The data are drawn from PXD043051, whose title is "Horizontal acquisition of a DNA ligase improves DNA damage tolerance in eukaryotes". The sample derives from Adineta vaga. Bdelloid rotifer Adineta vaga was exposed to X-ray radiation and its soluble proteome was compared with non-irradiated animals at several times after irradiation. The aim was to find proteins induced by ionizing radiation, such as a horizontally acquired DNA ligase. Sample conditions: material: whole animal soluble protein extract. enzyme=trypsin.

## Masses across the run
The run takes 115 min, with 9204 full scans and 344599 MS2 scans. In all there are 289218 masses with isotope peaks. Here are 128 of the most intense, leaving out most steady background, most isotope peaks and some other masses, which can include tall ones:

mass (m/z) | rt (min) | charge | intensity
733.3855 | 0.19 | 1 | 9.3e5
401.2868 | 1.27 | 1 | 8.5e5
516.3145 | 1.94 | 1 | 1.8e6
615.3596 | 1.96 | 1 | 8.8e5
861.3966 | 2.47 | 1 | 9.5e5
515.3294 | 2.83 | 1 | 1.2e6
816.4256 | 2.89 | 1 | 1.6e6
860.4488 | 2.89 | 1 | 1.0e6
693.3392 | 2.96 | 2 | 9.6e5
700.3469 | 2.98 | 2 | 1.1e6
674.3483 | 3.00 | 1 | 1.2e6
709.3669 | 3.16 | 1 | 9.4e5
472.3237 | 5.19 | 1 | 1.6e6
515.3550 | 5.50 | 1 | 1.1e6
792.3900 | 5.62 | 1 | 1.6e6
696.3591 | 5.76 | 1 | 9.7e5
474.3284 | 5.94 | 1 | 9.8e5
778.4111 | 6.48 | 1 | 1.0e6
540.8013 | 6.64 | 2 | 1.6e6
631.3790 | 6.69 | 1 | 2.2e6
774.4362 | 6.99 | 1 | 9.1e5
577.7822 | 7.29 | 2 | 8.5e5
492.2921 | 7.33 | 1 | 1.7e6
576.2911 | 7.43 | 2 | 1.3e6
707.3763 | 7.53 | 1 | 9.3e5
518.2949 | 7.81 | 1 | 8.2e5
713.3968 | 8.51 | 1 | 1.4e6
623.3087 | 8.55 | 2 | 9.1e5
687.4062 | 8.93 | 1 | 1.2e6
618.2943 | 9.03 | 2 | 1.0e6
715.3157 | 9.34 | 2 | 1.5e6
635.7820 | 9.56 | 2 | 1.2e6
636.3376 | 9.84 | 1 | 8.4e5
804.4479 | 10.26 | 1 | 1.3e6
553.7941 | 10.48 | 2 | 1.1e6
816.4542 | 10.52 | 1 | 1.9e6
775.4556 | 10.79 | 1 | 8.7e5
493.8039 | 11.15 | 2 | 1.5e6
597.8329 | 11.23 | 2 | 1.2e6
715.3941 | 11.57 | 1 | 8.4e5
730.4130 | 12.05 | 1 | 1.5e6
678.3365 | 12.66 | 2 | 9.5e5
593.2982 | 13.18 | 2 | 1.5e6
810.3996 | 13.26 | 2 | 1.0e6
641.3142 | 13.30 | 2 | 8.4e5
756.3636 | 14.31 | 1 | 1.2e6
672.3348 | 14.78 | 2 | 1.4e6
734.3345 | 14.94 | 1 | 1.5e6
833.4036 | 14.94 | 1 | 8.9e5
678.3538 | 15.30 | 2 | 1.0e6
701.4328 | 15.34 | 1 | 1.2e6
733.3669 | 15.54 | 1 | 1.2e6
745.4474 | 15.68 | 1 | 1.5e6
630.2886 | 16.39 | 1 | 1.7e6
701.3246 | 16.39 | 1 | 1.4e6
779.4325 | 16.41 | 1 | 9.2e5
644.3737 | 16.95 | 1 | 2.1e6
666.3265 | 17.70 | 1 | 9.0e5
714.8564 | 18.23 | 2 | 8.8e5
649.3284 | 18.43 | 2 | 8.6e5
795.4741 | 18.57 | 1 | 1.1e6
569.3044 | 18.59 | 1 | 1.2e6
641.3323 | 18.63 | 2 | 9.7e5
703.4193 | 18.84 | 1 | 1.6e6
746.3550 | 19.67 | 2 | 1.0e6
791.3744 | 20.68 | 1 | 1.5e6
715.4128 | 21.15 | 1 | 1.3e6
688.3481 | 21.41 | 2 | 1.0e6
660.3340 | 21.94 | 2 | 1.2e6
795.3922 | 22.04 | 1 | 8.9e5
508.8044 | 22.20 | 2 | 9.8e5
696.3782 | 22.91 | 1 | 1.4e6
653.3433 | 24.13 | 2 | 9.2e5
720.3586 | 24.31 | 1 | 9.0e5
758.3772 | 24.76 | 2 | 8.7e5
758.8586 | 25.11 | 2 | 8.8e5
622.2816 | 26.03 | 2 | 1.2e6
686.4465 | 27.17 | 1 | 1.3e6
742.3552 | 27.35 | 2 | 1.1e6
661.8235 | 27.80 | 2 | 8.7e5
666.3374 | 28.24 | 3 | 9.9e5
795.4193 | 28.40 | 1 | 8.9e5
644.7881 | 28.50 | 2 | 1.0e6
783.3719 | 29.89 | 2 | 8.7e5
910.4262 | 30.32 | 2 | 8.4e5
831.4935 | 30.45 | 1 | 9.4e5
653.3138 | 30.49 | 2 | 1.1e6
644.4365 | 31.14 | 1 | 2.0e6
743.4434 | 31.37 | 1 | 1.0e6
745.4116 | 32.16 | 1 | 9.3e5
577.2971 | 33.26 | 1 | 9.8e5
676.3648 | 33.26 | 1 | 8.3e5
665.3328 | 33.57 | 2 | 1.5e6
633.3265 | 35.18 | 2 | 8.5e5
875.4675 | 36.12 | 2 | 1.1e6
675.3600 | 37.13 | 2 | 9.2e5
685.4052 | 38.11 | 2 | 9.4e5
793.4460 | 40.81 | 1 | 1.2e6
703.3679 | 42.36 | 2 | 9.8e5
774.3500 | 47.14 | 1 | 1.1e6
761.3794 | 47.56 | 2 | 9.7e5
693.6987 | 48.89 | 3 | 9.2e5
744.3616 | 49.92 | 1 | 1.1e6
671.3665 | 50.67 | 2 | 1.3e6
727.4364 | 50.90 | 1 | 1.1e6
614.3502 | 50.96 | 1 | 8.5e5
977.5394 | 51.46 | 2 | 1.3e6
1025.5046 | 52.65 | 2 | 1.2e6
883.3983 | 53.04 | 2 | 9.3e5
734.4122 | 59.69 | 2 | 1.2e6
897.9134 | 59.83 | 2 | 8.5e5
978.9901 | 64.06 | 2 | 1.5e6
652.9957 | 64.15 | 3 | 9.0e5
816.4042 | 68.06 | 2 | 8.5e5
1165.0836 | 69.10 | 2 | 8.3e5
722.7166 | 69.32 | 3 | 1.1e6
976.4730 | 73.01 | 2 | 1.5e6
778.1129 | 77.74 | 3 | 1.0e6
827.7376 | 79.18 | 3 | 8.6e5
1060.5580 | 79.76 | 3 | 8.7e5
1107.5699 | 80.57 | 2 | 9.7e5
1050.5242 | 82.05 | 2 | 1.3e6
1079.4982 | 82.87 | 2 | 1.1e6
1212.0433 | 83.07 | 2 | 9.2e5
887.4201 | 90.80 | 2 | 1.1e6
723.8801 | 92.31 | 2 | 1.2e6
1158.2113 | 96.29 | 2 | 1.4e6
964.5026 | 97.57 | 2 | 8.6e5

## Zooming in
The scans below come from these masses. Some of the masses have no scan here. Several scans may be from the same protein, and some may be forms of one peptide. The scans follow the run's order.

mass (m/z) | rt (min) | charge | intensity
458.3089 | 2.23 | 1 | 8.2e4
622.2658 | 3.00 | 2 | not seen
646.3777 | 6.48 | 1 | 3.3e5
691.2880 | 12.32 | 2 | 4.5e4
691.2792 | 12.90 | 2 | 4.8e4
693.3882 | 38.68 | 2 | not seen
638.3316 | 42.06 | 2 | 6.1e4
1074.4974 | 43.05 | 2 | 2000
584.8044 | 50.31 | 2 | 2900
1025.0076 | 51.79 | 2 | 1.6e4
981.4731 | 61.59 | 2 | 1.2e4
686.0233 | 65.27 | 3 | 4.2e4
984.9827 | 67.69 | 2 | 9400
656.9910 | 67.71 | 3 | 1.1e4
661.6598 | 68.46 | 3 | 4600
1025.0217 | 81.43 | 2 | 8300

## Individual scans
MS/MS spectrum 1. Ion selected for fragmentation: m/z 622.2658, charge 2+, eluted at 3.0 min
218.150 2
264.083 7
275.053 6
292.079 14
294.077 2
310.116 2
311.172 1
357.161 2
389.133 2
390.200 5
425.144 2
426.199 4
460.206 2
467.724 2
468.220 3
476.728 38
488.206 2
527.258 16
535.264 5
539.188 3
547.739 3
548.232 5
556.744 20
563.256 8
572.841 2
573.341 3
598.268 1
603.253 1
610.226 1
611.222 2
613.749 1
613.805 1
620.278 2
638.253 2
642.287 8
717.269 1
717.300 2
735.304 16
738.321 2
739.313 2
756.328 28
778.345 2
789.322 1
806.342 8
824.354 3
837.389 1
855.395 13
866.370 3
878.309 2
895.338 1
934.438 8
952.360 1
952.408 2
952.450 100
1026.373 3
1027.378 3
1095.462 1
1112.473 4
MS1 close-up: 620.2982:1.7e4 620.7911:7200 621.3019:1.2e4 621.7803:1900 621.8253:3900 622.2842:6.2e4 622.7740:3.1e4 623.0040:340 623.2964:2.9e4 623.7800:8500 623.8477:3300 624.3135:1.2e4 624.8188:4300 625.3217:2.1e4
Proposed sequence: MC[Carbamidomethyl]PVNDHGDAK
Estimated probability: 75%
Other contenders: none of these (25%)
Matched peaks:
- y9+, 952.450
- y9++, 476.728
- y7+, 756.328
- y10++, 556.744
- y5+, 527.258
- b2+, 292.079
- y8+, 855.395
- y9-H2O+, 934.438
- int. PVNDH, 563.256
- y6+, 642.287
- a2+, 264.083
- y4+, 390.200
- y10-NH3++, 548.232
- y10+, 1112.473
- int. PVND, 426.199
- y10-H2O++, 547.739
- b9+ isotope, 1027.378
- b9+, 1026.373
- y9-NH3++, 468.220
- y9-H2O++, 467.724
- int. C[Carbamidomethyl]PV, 357.161
- y7-H2O+, 738.321
- int. PVNDHG, 620.278
- b3+, 389.133
- y2+, 218.150
- int. DHGD, 425.144
- int. DHG, 310.116
- p-NH3++, 613.749
- int. PVN, 311.172
- b6+, 717.269
- y8-H2O+, 837.389
- y10-NH3+, 1095.462

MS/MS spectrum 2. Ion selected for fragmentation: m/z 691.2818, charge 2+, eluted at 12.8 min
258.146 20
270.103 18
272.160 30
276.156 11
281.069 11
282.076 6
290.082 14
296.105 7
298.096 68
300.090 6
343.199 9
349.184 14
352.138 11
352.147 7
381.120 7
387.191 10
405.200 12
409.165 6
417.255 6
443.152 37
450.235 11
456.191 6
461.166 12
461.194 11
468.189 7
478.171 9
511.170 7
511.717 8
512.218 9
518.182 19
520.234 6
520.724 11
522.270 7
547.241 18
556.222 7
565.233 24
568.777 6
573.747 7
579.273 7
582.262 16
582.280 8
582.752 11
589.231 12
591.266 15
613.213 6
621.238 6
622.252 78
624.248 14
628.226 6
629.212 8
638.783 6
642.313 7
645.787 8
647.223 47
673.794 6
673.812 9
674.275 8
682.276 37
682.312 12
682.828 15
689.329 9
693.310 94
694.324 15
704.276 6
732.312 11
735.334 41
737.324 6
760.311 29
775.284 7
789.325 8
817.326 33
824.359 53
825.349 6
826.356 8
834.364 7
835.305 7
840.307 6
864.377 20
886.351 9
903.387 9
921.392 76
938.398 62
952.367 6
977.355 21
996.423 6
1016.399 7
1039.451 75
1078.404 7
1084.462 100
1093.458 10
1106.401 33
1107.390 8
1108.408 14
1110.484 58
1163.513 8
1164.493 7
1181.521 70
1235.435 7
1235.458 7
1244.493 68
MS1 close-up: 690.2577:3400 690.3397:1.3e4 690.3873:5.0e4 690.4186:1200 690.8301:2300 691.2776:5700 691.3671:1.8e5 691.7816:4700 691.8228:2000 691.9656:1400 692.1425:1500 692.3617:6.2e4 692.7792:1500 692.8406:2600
Proposed sequence: unknown

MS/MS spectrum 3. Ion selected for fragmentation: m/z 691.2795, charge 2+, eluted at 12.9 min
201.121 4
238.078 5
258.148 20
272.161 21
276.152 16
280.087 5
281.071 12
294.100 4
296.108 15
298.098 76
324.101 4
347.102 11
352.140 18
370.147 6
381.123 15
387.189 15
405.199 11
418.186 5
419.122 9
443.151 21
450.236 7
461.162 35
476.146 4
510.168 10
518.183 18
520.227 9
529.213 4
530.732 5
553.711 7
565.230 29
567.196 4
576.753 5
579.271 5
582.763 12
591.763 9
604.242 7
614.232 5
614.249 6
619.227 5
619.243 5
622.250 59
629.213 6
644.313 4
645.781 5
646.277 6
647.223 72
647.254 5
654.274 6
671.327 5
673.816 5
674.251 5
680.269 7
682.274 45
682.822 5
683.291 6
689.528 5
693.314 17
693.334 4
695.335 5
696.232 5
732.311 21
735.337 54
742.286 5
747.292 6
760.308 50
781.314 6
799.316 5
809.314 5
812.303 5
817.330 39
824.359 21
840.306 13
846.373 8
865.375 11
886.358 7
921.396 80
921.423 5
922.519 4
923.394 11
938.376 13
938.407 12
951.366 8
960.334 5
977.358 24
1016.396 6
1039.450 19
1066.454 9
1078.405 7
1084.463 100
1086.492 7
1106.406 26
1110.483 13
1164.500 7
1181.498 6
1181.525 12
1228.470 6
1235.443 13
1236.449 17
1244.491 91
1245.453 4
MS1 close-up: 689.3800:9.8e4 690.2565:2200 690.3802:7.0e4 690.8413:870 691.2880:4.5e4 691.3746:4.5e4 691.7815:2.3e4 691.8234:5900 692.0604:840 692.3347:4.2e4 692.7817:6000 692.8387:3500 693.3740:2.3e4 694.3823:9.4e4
Proposed sequence: unassigned

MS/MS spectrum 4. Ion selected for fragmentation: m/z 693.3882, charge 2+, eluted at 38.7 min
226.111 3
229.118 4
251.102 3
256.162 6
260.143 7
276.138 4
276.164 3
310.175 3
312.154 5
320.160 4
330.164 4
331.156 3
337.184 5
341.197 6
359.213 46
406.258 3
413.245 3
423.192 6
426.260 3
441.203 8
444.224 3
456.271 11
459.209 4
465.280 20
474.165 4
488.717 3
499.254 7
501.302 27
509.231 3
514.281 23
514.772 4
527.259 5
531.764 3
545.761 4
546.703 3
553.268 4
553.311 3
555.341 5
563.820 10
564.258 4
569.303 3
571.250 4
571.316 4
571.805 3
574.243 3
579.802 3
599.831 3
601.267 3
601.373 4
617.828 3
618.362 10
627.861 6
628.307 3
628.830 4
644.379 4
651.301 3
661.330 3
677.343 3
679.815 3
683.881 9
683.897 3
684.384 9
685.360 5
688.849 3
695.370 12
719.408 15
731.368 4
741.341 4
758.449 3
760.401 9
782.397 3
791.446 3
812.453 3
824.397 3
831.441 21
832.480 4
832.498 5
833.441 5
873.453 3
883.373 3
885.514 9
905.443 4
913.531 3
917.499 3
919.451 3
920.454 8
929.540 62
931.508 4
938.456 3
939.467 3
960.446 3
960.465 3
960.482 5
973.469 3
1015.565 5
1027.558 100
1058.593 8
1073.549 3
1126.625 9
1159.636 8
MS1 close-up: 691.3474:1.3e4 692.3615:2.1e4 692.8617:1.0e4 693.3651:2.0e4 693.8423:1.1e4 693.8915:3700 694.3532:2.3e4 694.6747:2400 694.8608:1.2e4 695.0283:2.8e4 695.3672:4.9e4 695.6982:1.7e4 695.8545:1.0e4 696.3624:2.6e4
Proposed sequence: MKVPVAC[Carbamidomethyl]VPTGVK
Estimated probability: 99%
Matched peaks:
- y10+, 1027.558
- b3+, 359.213
- y5+, 501.302
- y10++, 514.281
- y8+, 831.441
- b4+, 456.271
- y11++, 563.820
- p-H2O++, 684.384
- y7+, 760.401
- y11+, 1126.625
- b2+, 260.143
- b3-H2O+, 341.197
- y12++, 627.861
- b5+, 555.341

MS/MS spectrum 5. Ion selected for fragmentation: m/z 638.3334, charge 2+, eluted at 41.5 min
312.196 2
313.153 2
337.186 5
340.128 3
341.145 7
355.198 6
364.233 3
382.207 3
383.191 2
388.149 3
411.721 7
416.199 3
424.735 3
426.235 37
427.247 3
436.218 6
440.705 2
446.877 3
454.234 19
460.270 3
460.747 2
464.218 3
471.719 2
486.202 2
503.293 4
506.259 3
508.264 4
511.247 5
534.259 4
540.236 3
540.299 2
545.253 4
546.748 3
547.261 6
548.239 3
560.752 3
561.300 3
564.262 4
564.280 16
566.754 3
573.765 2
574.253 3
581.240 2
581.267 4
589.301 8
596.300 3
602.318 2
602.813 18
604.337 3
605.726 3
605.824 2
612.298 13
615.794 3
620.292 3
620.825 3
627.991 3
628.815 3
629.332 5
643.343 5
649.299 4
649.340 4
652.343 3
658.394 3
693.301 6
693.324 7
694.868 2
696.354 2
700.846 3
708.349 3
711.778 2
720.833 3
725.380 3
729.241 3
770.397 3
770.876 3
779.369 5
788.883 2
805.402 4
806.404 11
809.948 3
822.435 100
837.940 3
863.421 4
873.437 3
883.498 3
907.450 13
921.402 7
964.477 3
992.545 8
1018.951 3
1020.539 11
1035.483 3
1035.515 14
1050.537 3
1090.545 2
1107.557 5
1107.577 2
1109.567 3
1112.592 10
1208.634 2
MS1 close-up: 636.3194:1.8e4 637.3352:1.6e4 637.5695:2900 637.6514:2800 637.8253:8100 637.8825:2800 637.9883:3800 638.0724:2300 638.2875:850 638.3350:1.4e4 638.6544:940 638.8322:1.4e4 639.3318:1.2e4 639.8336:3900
Proposed sequence: APDGIPLTNYSK
Estimated probability: 99%
Matched peaks:
- y7+, 822.435
- a5+, 426.235
- b5+, 454.234
- y11++, 602.813
- y5+, 612.298
- int. PLTNY, 589.301
- y9+, 992.545
- b4+, 341.145
- y7++, 411.721
- b5-H2O+, 436.218
- p-H2O++, 629.332
- y4+, 511.247
- y7-NH3+, 805.402
- y6+, 725.380
- y6-NH3+, 708.349
- a4+, 313.153
- int. PDGI, 383.191
- y10-NH3+, 1090.545
- y10+, 1107.577
Probable second peptide in the scan: EQLTLEPYER (2+, m/z 639.33): y4+ 564.280, y5+ 693.324, y6+ 806.404, y7+ 907.450, y8+ 1020.539

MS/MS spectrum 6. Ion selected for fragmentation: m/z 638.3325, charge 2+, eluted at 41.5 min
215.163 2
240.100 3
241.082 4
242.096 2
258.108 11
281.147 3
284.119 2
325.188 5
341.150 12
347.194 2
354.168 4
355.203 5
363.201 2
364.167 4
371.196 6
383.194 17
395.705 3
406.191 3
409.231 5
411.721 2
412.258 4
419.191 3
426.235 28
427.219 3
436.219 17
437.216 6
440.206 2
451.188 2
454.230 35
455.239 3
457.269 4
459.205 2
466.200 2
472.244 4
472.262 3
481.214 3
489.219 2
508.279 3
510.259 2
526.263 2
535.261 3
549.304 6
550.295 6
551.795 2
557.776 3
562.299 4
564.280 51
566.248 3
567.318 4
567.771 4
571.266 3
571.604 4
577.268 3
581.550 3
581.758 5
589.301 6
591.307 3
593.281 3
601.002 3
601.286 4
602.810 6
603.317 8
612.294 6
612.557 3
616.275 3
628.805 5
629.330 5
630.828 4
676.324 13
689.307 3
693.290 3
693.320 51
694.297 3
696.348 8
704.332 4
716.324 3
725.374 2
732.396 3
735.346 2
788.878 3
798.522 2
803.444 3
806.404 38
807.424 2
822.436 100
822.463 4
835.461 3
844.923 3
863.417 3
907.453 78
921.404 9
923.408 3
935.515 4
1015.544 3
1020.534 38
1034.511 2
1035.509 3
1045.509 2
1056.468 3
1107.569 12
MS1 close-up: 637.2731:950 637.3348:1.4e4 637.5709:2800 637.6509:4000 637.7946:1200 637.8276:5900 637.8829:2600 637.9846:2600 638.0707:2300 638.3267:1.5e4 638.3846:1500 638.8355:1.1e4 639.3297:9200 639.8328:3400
Same precursor as scan 5 and at about the same time. Recurring here: that scan's b4+, b5+, y5+, y6+, y7+, y7++, y10+ and y11++.
Proposed sequence: APDGIPLTNYSK
Estimated probability: 98%
Matched peaks:
- y7+, 822.436
- b5+, 454.230
- a5+, 426.235
- int. PDGI, 383.194
- b5-H2O+, 436.219
- b4+, 341.150
- y10+, 1107.569
- y11++ isotope, 603.317
- y5+, 612.294
- y11++, 602.810
- int. PLTNY, 589.301
- p-H2O++, 629.330
- y8+, 935.515
- y6++, 363.201
- y7++, 411.721
- y6+, 725.374
- b3+, 284.119
Probable second peptide in the scan: EQLTLEPYER (2+, m/z 639.33): b2+ 258.108, y4+ 564.280, y5+ 693.320, y6+ 806.404, y7+ 907.453, y8+ 1020.534

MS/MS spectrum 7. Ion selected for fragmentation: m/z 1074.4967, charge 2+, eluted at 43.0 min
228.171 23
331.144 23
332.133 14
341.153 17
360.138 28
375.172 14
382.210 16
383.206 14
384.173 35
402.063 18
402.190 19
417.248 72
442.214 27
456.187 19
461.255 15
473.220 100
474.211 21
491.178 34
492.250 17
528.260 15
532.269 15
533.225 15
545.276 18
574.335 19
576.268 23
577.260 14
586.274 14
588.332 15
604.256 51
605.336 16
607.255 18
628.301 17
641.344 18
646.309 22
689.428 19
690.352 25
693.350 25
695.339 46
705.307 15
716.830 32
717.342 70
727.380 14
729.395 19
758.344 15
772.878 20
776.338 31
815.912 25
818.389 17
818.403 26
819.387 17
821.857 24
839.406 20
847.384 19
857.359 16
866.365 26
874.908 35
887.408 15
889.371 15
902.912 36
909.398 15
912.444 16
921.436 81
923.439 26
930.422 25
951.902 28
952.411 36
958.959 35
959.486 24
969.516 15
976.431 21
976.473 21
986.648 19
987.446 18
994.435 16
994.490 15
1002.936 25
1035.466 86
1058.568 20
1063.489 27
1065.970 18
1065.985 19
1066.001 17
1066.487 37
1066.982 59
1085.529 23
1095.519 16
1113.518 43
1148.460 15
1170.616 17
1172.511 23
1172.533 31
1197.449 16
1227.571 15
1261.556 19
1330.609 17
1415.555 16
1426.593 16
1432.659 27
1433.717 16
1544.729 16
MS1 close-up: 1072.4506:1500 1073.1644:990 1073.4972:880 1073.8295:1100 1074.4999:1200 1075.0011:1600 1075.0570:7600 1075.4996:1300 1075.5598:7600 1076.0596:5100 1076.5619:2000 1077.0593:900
Proposed sequence: AC[Propionamide]VGAMITASHNPEYDNGVK
Estimated probability: 60%
Other contenders: none of these (40%)
Matched peaks:
- b5+, 473.220
- y9+, 1035.466
- y8+, 921.436
- y4+, 417.248
- b7+, 717.342
- p-NH3++ 2nd isotope, 1066.982
- b6+, 604.256
- y6+, 695.339
- b11+, 1113.518
- p-NH3++ isotope, 1066.487
- b18++ isotope, 952.411
- b4-H2O+, 384.173
- y10+, 1172.533
- b18++, 951.902
- b16++, 866.365
- a11+, 1085.529
- y2-H2O+, 228.171
- int. C[Propionamide]VG, 331.144
- b10+, 976.473
- y14++, 772.878
- p-NH3++, 1065.985
- b8+, 818.389
- b8+ isotope, 819.387
- y12+, 1330.609
- y14+, 1544.729
- b16-H2O++, 857.359
- b11-H2O+, 1095.519
- b12+, 1227.571
- y5+, 532.269

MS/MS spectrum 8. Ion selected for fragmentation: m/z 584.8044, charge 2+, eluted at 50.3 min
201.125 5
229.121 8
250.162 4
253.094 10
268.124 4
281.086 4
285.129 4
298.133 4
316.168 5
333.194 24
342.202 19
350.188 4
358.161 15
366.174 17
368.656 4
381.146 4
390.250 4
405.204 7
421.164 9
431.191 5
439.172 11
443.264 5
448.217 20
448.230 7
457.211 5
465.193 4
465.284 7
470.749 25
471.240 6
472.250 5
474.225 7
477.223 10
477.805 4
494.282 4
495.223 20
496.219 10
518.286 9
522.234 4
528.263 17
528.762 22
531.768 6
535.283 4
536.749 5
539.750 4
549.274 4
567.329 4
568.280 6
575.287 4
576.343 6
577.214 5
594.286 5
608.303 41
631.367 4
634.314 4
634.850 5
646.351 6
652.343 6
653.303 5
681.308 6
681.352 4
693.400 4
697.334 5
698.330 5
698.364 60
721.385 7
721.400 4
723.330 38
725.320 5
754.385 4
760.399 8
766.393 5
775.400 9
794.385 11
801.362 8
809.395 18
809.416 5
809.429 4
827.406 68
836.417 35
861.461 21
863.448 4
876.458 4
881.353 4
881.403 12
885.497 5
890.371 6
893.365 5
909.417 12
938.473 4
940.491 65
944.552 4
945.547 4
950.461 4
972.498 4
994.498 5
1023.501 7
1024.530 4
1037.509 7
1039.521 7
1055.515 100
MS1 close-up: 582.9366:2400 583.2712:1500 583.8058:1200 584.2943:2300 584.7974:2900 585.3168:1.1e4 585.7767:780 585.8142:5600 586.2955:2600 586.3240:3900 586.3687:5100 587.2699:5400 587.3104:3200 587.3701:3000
Proposed sequence: IDLELHDWK
Estimated probability: 98%
Matched peaks:
- y8+, 1055.515
- y6+, 827.406
- y7+, 940.491
- y5+, 698.364
- b7+, 836.417
- y7++, 470.749
- y2+, 333.194
- int. ELHD, 495.223
- y3+, 448.217
- b3+, 342.202
- y6-H2O+, 809.395
- y8++, 528.263
- int. DLE, 358.161
- int. HDW, 439.172
- int. HD, 253.094
- b2+, 229.121
- y6-H2O++, 405.204
- y8-H2O+, 1037.509
- b6+, 721.385
- b4+, 471.240
- y2-NH3+, 316.168
- a2+, 201.125
- y3-NH3+, 431.191

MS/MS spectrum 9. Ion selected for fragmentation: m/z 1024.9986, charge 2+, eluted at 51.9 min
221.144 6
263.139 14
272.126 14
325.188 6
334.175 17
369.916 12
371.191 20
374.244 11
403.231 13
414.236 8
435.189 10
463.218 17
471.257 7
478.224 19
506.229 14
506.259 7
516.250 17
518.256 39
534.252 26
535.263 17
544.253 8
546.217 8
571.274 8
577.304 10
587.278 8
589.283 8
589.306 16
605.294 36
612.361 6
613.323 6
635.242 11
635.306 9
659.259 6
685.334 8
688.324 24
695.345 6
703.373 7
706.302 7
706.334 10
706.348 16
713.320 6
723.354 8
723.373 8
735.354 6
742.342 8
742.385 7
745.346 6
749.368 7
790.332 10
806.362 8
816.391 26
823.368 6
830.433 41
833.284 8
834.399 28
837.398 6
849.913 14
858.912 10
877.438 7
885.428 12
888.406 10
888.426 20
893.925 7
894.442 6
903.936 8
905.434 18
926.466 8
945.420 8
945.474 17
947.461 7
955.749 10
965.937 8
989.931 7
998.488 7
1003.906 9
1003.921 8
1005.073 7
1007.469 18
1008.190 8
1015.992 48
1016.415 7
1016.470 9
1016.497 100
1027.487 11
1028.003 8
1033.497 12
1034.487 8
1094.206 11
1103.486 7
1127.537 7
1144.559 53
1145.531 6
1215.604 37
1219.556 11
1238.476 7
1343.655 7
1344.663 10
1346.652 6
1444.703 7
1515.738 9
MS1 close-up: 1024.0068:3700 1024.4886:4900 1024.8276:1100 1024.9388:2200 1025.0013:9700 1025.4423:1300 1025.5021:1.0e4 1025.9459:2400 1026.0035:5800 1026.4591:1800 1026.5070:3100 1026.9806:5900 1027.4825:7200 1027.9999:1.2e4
Proposed sequence: VYAEAATQEQADQLADAVR
Estimated probability: 80%
Other contenders: none of these (20%)
Matched peaks:
- p-H2O++ isotope, 1016.497
- p-H2O++, 1015.992
- y11+, 1215.604
- b6+, 605.294
- b8+, 834.399
- b5+, 534.252
- b8-H2O+, 816.391
- b7-H2O+, 688.324
- int. LADA, 371.191
- y10-NH3++, 535.263
- b5-H2O+, 516.250
- b4+, 463.218
- b3+, 334.175
- b2+, 263.139
- int. AEA, 272.126
- y17-NH3++, 885.428
- b7+, 706.334
- int. YAEA, 435.189
- y12+ isotope, 1344.663
- y14+, 1515.738
- b6-H2O+, 587.278
- b9-H2O+, 945.420
- y13+, 1444.703
- y14-H2O++, 749.368
- y17++, 893.925
- y12+, 1343.655
- a5+, 506.259

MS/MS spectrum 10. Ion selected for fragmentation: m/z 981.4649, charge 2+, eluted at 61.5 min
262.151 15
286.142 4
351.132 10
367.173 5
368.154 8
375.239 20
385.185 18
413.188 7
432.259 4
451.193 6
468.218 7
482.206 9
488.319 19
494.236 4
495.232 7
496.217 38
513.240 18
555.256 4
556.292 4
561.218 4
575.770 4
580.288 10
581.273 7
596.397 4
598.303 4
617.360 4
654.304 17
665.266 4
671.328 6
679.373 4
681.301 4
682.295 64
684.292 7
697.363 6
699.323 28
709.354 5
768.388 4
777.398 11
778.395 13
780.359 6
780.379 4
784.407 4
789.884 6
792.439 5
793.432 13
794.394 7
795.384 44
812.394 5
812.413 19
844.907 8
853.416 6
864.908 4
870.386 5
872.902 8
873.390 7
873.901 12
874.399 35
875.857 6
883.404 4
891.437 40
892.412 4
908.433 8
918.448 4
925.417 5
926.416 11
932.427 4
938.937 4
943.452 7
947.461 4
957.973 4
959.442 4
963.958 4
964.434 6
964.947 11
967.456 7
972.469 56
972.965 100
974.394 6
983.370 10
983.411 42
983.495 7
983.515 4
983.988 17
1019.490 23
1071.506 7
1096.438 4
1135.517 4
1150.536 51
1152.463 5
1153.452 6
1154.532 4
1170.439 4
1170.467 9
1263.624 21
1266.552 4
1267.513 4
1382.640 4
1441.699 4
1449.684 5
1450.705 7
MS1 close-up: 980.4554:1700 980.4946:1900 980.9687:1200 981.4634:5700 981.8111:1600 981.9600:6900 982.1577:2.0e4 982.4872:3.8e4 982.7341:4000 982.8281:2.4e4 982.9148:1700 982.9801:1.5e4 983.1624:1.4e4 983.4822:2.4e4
Proposed sequence: QQQQWIMQNC[Carbamidomethyl]ELLSR
Estimated probability: 99%
Matched peaks:
- p-NH3++, 972.965
- b5-NH3+, 682.295
- p-H2O++, 972.469
- y9+, 1150.536
- b6-NH3+, 795.384
- y7+, 891.437
- b4-NH3+, 496.217
- y7-NH3+, 874.399
- b5+, 699.323
- y8+, 1019.490
- y10+, 1263.624
- y3+, 375.239
- b6+, 812.413
- y4+, 488.319
- b3+, 385.185
- b4+, 513.240
- y2+, 262.151
- y6+, 777.398
- b7-NH3+, 926.416
- y13-NH3++, 844.907
- y14-H2O++, 908.433
- b3-NH3+, 368.154
- b7+, 943.452
- b6-H2O+, 794.394
- b8+, 1071.506
- b4-H2O+, 495.232
- a5+, 671.328
- y13++, 853.416
- b3-H2O+, 367.173
- b7-H2O+, 925.417
- y11+, 1449.684
- b5-H2O+, 681.301
- a6+, 784.407
- y9++, 575.770
- y5+, 617.360
- int. QQWI, 556.292
- y12-H2O++, 780.379

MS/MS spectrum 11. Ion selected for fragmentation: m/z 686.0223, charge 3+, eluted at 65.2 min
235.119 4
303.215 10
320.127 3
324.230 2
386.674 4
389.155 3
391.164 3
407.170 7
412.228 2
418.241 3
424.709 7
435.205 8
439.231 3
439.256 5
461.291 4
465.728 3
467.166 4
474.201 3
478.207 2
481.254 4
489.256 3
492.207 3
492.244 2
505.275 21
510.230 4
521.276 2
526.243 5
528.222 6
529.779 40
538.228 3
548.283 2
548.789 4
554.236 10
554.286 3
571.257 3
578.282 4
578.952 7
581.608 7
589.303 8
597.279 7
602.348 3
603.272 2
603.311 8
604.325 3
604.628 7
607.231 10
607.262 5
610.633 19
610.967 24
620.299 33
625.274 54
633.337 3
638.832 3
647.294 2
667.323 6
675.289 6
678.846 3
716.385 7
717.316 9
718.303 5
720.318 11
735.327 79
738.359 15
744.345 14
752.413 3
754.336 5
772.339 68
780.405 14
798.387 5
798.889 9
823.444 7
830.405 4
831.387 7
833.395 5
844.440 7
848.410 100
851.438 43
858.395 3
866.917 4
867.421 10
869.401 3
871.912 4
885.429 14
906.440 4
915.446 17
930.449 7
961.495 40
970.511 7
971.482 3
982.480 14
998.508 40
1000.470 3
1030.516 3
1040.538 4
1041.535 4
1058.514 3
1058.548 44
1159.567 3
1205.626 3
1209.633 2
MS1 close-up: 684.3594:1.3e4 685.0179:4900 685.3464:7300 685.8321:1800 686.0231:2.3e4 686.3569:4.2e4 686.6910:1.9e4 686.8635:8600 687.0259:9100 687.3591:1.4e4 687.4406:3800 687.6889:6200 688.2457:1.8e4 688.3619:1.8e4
Proposed sequence: IIPHGDFAFPIIDDSDRK
Estimated probability: 75%
Other contenders: none of these (25%)
Matched peaks:
- y7+, 848.410
- y6+, 735.327
- int. PHGDFA, 625.274
- y9+, 1058.548
- b8+, 851.438
- b9+, 998.508
- y8+, 961.495
- y9++, 529.779
- y5+, 620.299
- y16+++ isotope, 610.967
- y4+, 505.275
- y16+++, 610.633
- y16++, 915.446
- b7+, 780.405
- y2+, 303.215
- int. PHGDF, 554.236
- y6-H2O+, 717.316
- y10++, 603.311
- y7++, 424.709
- int. PHGD, 407.170
- a8+, 823.444
- a9+, 970.511
- y7-NH3+, 831.387
- y6-NH3+, 718.303
- int. PIID, 439.256
- y14++, 798.387
- y16-H2O++, 906.440
- y15+++, 578.282
- y7-H2O+, 830.405
- y15++, 866.917
- y9-NH3+, 1041.535
- int. PH, 235.119
- b4+, 461.291
- y9-H2O+, 1040.538
- y8++, 481.254
- int. PIIDD, 554.286
- y3+, 418.241
- int. GDFA, 391.164
- a7+, 752.413
- b6+, 633.337
- y10+, 1205.626
- int. GDF, 320.127
- y11++, 638.832
- y15-NH3++, 858.395
- b10++, 548.283
- b3+, 324.230
- y5-NH3+, 603.272

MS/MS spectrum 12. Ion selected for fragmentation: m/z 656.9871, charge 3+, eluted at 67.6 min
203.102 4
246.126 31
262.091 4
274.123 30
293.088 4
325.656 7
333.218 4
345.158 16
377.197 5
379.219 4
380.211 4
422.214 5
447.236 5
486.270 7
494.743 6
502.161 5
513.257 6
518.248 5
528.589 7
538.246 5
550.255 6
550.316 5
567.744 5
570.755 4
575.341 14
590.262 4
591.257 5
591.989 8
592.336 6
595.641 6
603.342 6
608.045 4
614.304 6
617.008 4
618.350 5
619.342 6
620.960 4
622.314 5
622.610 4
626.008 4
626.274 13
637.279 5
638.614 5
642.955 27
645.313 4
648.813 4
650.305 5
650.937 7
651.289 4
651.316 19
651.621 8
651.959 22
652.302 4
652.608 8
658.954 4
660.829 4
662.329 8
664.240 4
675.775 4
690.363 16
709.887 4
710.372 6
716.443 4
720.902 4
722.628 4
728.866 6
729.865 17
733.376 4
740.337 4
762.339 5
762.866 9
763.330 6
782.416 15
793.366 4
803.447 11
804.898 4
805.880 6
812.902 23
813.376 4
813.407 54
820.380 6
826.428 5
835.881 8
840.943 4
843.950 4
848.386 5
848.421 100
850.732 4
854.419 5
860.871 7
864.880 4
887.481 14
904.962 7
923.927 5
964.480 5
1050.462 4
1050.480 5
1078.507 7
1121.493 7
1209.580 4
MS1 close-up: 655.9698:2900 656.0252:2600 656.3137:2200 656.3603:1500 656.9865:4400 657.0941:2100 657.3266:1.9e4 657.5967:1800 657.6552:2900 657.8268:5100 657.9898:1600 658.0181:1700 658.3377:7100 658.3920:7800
Proposed sequence: C[Carbamidomethyl]IAPAHLQDC[Carbamidomethyl]IDELVSK
Estimated probability: 99%
Matched peaks:
- y15++, 848.421
- a2+, 246.126
- b2+, 274.123
- y14++, 812.902
- p-NH3+++, 651.316
- b3+, 345.158
- y6+, 690.363
- y5+, 575.341
- y7+, 803.447
- int. PAHLQD, 662.329
- y16++, 904.962
- b6++, 325.656
- y9+, 1078.507
- y12++, 728.866
- b9-H2O++, 494.743
- b5+, 513.257
- a6+, 622.314
- b13++, 762.339
- b6+, 650.305
- y3+, 333.218

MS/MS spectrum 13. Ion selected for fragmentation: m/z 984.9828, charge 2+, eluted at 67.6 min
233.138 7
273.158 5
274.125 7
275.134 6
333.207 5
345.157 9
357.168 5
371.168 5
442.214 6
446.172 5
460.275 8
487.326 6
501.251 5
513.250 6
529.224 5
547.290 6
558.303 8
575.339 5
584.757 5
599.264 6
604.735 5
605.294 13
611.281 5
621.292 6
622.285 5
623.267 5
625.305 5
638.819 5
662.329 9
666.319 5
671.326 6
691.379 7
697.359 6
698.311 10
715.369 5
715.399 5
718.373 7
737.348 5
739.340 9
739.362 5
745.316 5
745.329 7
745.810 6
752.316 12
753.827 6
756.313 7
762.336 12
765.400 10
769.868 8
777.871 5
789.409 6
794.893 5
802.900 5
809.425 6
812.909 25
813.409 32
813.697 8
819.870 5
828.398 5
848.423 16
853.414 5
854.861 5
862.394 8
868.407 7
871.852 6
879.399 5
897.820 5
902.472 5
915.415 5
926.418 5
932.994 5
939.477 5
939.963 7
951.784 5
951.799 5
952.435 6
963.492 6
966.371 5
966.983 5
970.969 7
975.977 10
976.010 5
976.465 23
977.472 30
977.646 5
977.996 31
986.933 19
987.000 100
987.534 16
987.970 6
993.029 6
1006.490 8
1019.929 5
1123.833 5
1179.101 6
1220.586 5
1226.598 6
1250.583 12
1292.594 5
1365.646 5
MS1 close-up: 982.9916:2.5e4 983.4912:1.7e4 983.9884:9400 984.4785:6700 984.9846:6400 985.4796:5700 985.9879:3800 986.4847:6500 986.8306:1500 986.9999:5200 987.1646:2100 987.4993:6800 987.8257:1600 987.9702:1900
Same neutral mass as scan 12, at another charge and at about the same time. Recurring here: scan 12's b2+, b3+, b5+, b13++, y5+, y14++ and y15++.
Proposed sequence: C[Carbamidomethyl]IAPAHLQDC[Carbamidomethyl]IDELVSK
Estimated probability: 99%
Matched peaks:
- y14++ isotope, 813.409
- y14++, 812.909
- p-NH3++, 976.465
- y15++, 848.423
- b13++, 762.336
- p-H2O++, 975.977
- b3+, 345.157
- y5-NH3+, 558.303
- b9+, 1006.490
- b2+, 274.125
- b15++, 868.407
- b4+, 442.214
- b5+, 513.250
- y8+, 963.492
- b13-NH3++, 753.827
- y5+, 575.339
- y3+, 333.207

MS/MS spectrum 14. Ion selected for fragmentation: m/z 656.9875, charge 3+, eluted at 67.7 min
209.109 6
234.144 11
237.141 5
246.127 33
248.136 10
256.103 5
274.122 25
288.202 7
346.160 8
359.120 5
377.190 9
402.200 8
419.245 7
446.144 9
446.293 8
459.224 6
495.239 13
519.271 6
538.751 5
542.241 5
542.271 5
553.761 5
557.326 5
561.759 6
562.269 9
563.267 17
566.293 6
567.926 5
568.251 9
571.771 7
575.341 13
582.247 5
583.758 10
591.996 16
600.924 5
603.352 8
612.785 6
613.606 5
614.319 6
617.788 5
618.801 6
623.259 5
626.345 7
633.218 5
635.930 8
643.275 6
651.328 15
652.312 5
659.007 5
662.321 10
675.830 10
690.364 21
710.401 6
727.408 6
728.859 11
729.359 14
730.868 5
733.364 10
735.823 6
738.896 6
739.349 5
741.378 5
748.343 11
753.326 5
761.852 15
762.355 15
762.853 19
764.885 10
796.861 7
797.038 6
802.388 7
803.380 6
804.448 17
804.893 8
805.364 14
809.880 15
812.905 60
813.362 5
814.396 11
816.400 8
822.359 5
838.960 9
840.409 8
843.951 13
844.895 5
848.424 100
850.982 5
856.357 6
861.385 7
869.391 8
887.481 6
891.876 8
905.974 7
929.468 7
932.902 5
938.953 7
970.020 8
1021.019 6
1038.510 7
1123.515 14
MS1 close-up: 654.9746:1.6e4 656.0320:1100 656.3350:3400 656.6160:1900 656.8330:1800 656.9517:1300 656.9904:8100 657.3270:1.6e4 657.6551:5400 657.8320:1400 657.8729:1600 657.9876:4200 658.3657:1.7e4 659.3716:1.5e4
Same precursor as scan 12 and at about the same time. Recurring here: scan 12's b2+, y5+, y6+, y12++, y14++ and y15++.
Proposed sequence: C[Carbamidomethyl]IAPAHLQDC[Carbamidomethyl]IDELVSK
Estimated probability: 99%
Matched peaks:
- y15++, 848.424
- y14++, 812.905
- a2+, 246.127
- b2+, 274.122
- y6+, 690.364
- y11-H2O++, 651.328
- b14-H2O++, 809.880
- y12++ isotope, 729.359
- y5+, 575.341
- b5-H2O+, 495.239
- y12++, 728.859
- y2+, 234.144
- b10++, 583.758
- y4+, 446.293
- y5-H2O+, 557.326
- y14+++, 542.271
- b13-H2O++, 753.326

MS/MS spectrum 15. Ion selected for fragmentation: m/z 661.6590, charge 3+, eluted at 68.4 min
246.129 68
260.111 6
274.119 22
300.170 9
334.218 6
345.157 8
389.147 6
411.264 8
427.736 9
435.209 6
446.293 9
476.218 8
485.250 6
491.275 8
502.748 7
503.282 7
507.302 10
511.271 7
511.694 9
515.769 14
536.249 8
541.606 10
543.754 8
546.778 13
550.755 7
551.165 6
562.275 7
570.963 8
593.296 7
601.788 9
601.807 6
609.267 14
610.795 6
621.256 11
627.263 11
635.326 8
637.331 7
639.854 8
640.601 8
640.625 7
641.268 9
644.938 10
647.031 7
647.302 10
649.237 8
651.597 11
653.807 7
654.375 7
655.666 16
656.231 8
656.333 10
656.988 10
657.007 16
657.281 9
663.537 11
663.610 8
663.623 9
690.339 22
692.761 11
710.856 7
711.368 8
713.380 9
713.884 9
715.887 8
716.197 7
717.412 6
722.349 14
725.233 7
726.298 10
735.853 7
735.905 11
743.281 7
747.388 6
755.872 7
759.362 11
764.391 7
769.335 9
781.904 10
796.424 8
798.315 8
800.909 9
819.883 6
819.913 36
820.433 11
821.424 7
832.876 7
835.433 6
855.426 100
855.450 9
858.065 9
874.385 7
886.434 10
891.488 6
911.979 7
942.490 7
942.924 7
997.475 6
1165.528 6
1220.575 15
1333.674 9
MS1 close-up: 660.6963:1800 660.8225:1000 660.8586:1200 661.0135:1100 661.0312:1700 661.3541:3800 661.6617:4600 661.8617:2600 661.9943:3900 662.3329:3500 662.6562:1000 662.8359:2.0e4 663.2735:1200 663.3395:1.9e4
Proposed sequence: unidentified

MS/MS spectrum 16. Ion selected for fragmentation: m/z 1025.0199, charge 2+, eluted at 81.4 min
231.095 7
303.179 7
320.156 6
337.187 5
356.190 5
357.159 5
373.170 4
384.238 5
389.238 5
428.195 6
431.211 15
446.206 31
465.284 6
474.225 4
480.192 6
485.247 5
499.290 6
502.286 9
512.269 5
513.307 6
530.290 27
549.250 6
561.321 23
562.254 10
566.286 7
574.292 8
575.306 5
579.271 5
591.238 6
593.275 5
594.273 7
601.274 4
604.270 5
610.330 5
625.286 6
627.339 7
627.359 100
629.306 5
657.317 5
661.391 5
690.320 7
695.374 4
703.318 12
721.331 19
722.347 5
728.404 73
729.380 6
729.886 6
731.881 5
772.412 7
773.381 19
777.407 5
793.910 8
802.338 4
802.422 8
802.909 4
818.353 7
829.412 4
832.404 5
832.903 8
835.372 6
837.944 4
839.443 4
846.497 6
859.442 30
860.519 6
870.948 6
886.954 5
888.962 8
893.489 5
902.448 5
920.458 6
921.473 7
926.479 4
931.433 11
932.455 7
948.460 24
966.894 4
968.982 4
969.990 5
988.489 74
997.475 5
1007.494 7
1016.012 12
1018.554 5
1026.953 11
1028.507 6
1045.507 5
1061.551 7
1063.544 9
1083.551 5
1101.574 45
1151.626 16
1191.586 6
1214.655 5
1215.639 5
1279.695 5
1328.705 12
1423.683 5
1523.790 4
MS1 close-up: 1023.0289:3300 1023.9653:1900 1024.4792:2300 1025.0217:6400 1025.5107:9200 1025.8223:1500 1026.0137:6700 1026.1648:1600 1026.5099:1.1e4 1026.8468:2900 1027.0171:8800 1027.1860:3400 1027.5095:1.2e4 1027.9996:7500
Proposed sequence: LC[Carbamidomethyl]TAFQNLIEMTPNIQR
Estimated probability: 99%
Matched peaks:
- y5+, 627.359
- y8+, 988.489
- y6+, 728.404
- y9+, 1101.574
- b4+, 446.206
- y7+, 859.442
- b8+, 948.460
- b6+, 721.331
- b6-H2O+, 703.318
- y11+, 1328.705
- p-H2O++, 1016.012
- b8-NH3+, 931.433
- y13++, 802.422
- y13-NH3++, 793.910
- b9+, 1061.551
- y2+, 303.179
- b7-NH3+, 818.353
- b4-H2O+, 428.195
- b7+, 835.372
- int. C[Carbamidomethyl]TAF, 480.192
- y5-NH3+, 610.330
- b3-H2O+, 357.159
- b5+, 593.275
- y9-H2O+, 1083.551
- y10+, 1214.655
- y14++, 837.944
- y14-NH3++, 829.412

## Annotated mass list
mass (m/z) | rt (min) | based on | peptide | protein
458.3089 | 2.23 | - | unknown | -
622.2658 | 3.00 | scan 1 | MC[Carbamidomethyl]PVNDHGDAK (uncertain) | -
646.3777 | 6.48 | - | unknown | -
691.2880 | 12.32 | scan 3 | unknown | -
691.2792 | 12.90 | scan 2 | unknown | -
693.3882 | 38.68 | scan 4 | MKVPVAC[Carbamidomethyl]VPTGVK | a variant or close relative of Phosphoacetylglucosamine mutase (A0A814SB81)
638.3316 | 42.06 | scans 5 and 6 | APDGIPLTNYSK | Phosphoacetylglucosamine mutase (A0A814SB81)
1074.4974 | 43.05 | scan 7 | AC[Propionamide]VGAMITASHNPEYDNGVK (uncertain) | Phosphoacetylglucosamine mutase (A0A814SB81), if the peptide is right
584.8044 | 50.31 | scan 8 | IDLELHDWK | Peptidylprolyl isomerase (A0A814K6T1)
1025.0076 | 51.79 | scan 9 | VYAEAATQEQADQLADAVR (uncertain) | a variant or close relative of Phosphoacetylglucosamine mutase (A0A814SB81), if the peptide is right
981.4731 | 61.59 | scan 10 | QQQQWIMQNC[Carbamidomethyl]ELLSR | Nuclear pore complex protein Nup98-Nup96 (A0A814Y0Y7)
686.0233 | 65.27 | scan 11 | IIPHGDFAFPIIDDSDRK (uncertain) | -
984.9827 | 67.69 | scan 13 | C[Carbamidomethyl]IAPAHLQDC[Carbamidomethyl]IDELVSK | a variant or close relative of Phosphoacetylglucosamine mutase (A0A814SB81)
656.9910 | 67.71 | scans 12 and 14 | C[Carbamidomethyl]IAPAHLQDC[Carbamidomethyl]IDELVSK | a variant or close relative of Phosphoacetylglucosamine mutase (A0A814SB81)
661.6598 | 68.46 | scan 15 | unknown | -
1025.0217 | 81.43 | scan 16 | LC[Carbamidomethyl]TAFQNLIEMTPNIQR | Phosphoacetylglucosamine mutase (A0A814SB81)

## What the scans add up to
- Scans 4, 5, 6, 12, 13, 14 and 16: 4 peptides of Phosphoacetylglucosamine mutase (EDS130_LOCUS26697, A0A814SB81, Adineta ricciae) or of its close relatives. Scans 7 and 9 may belong here too.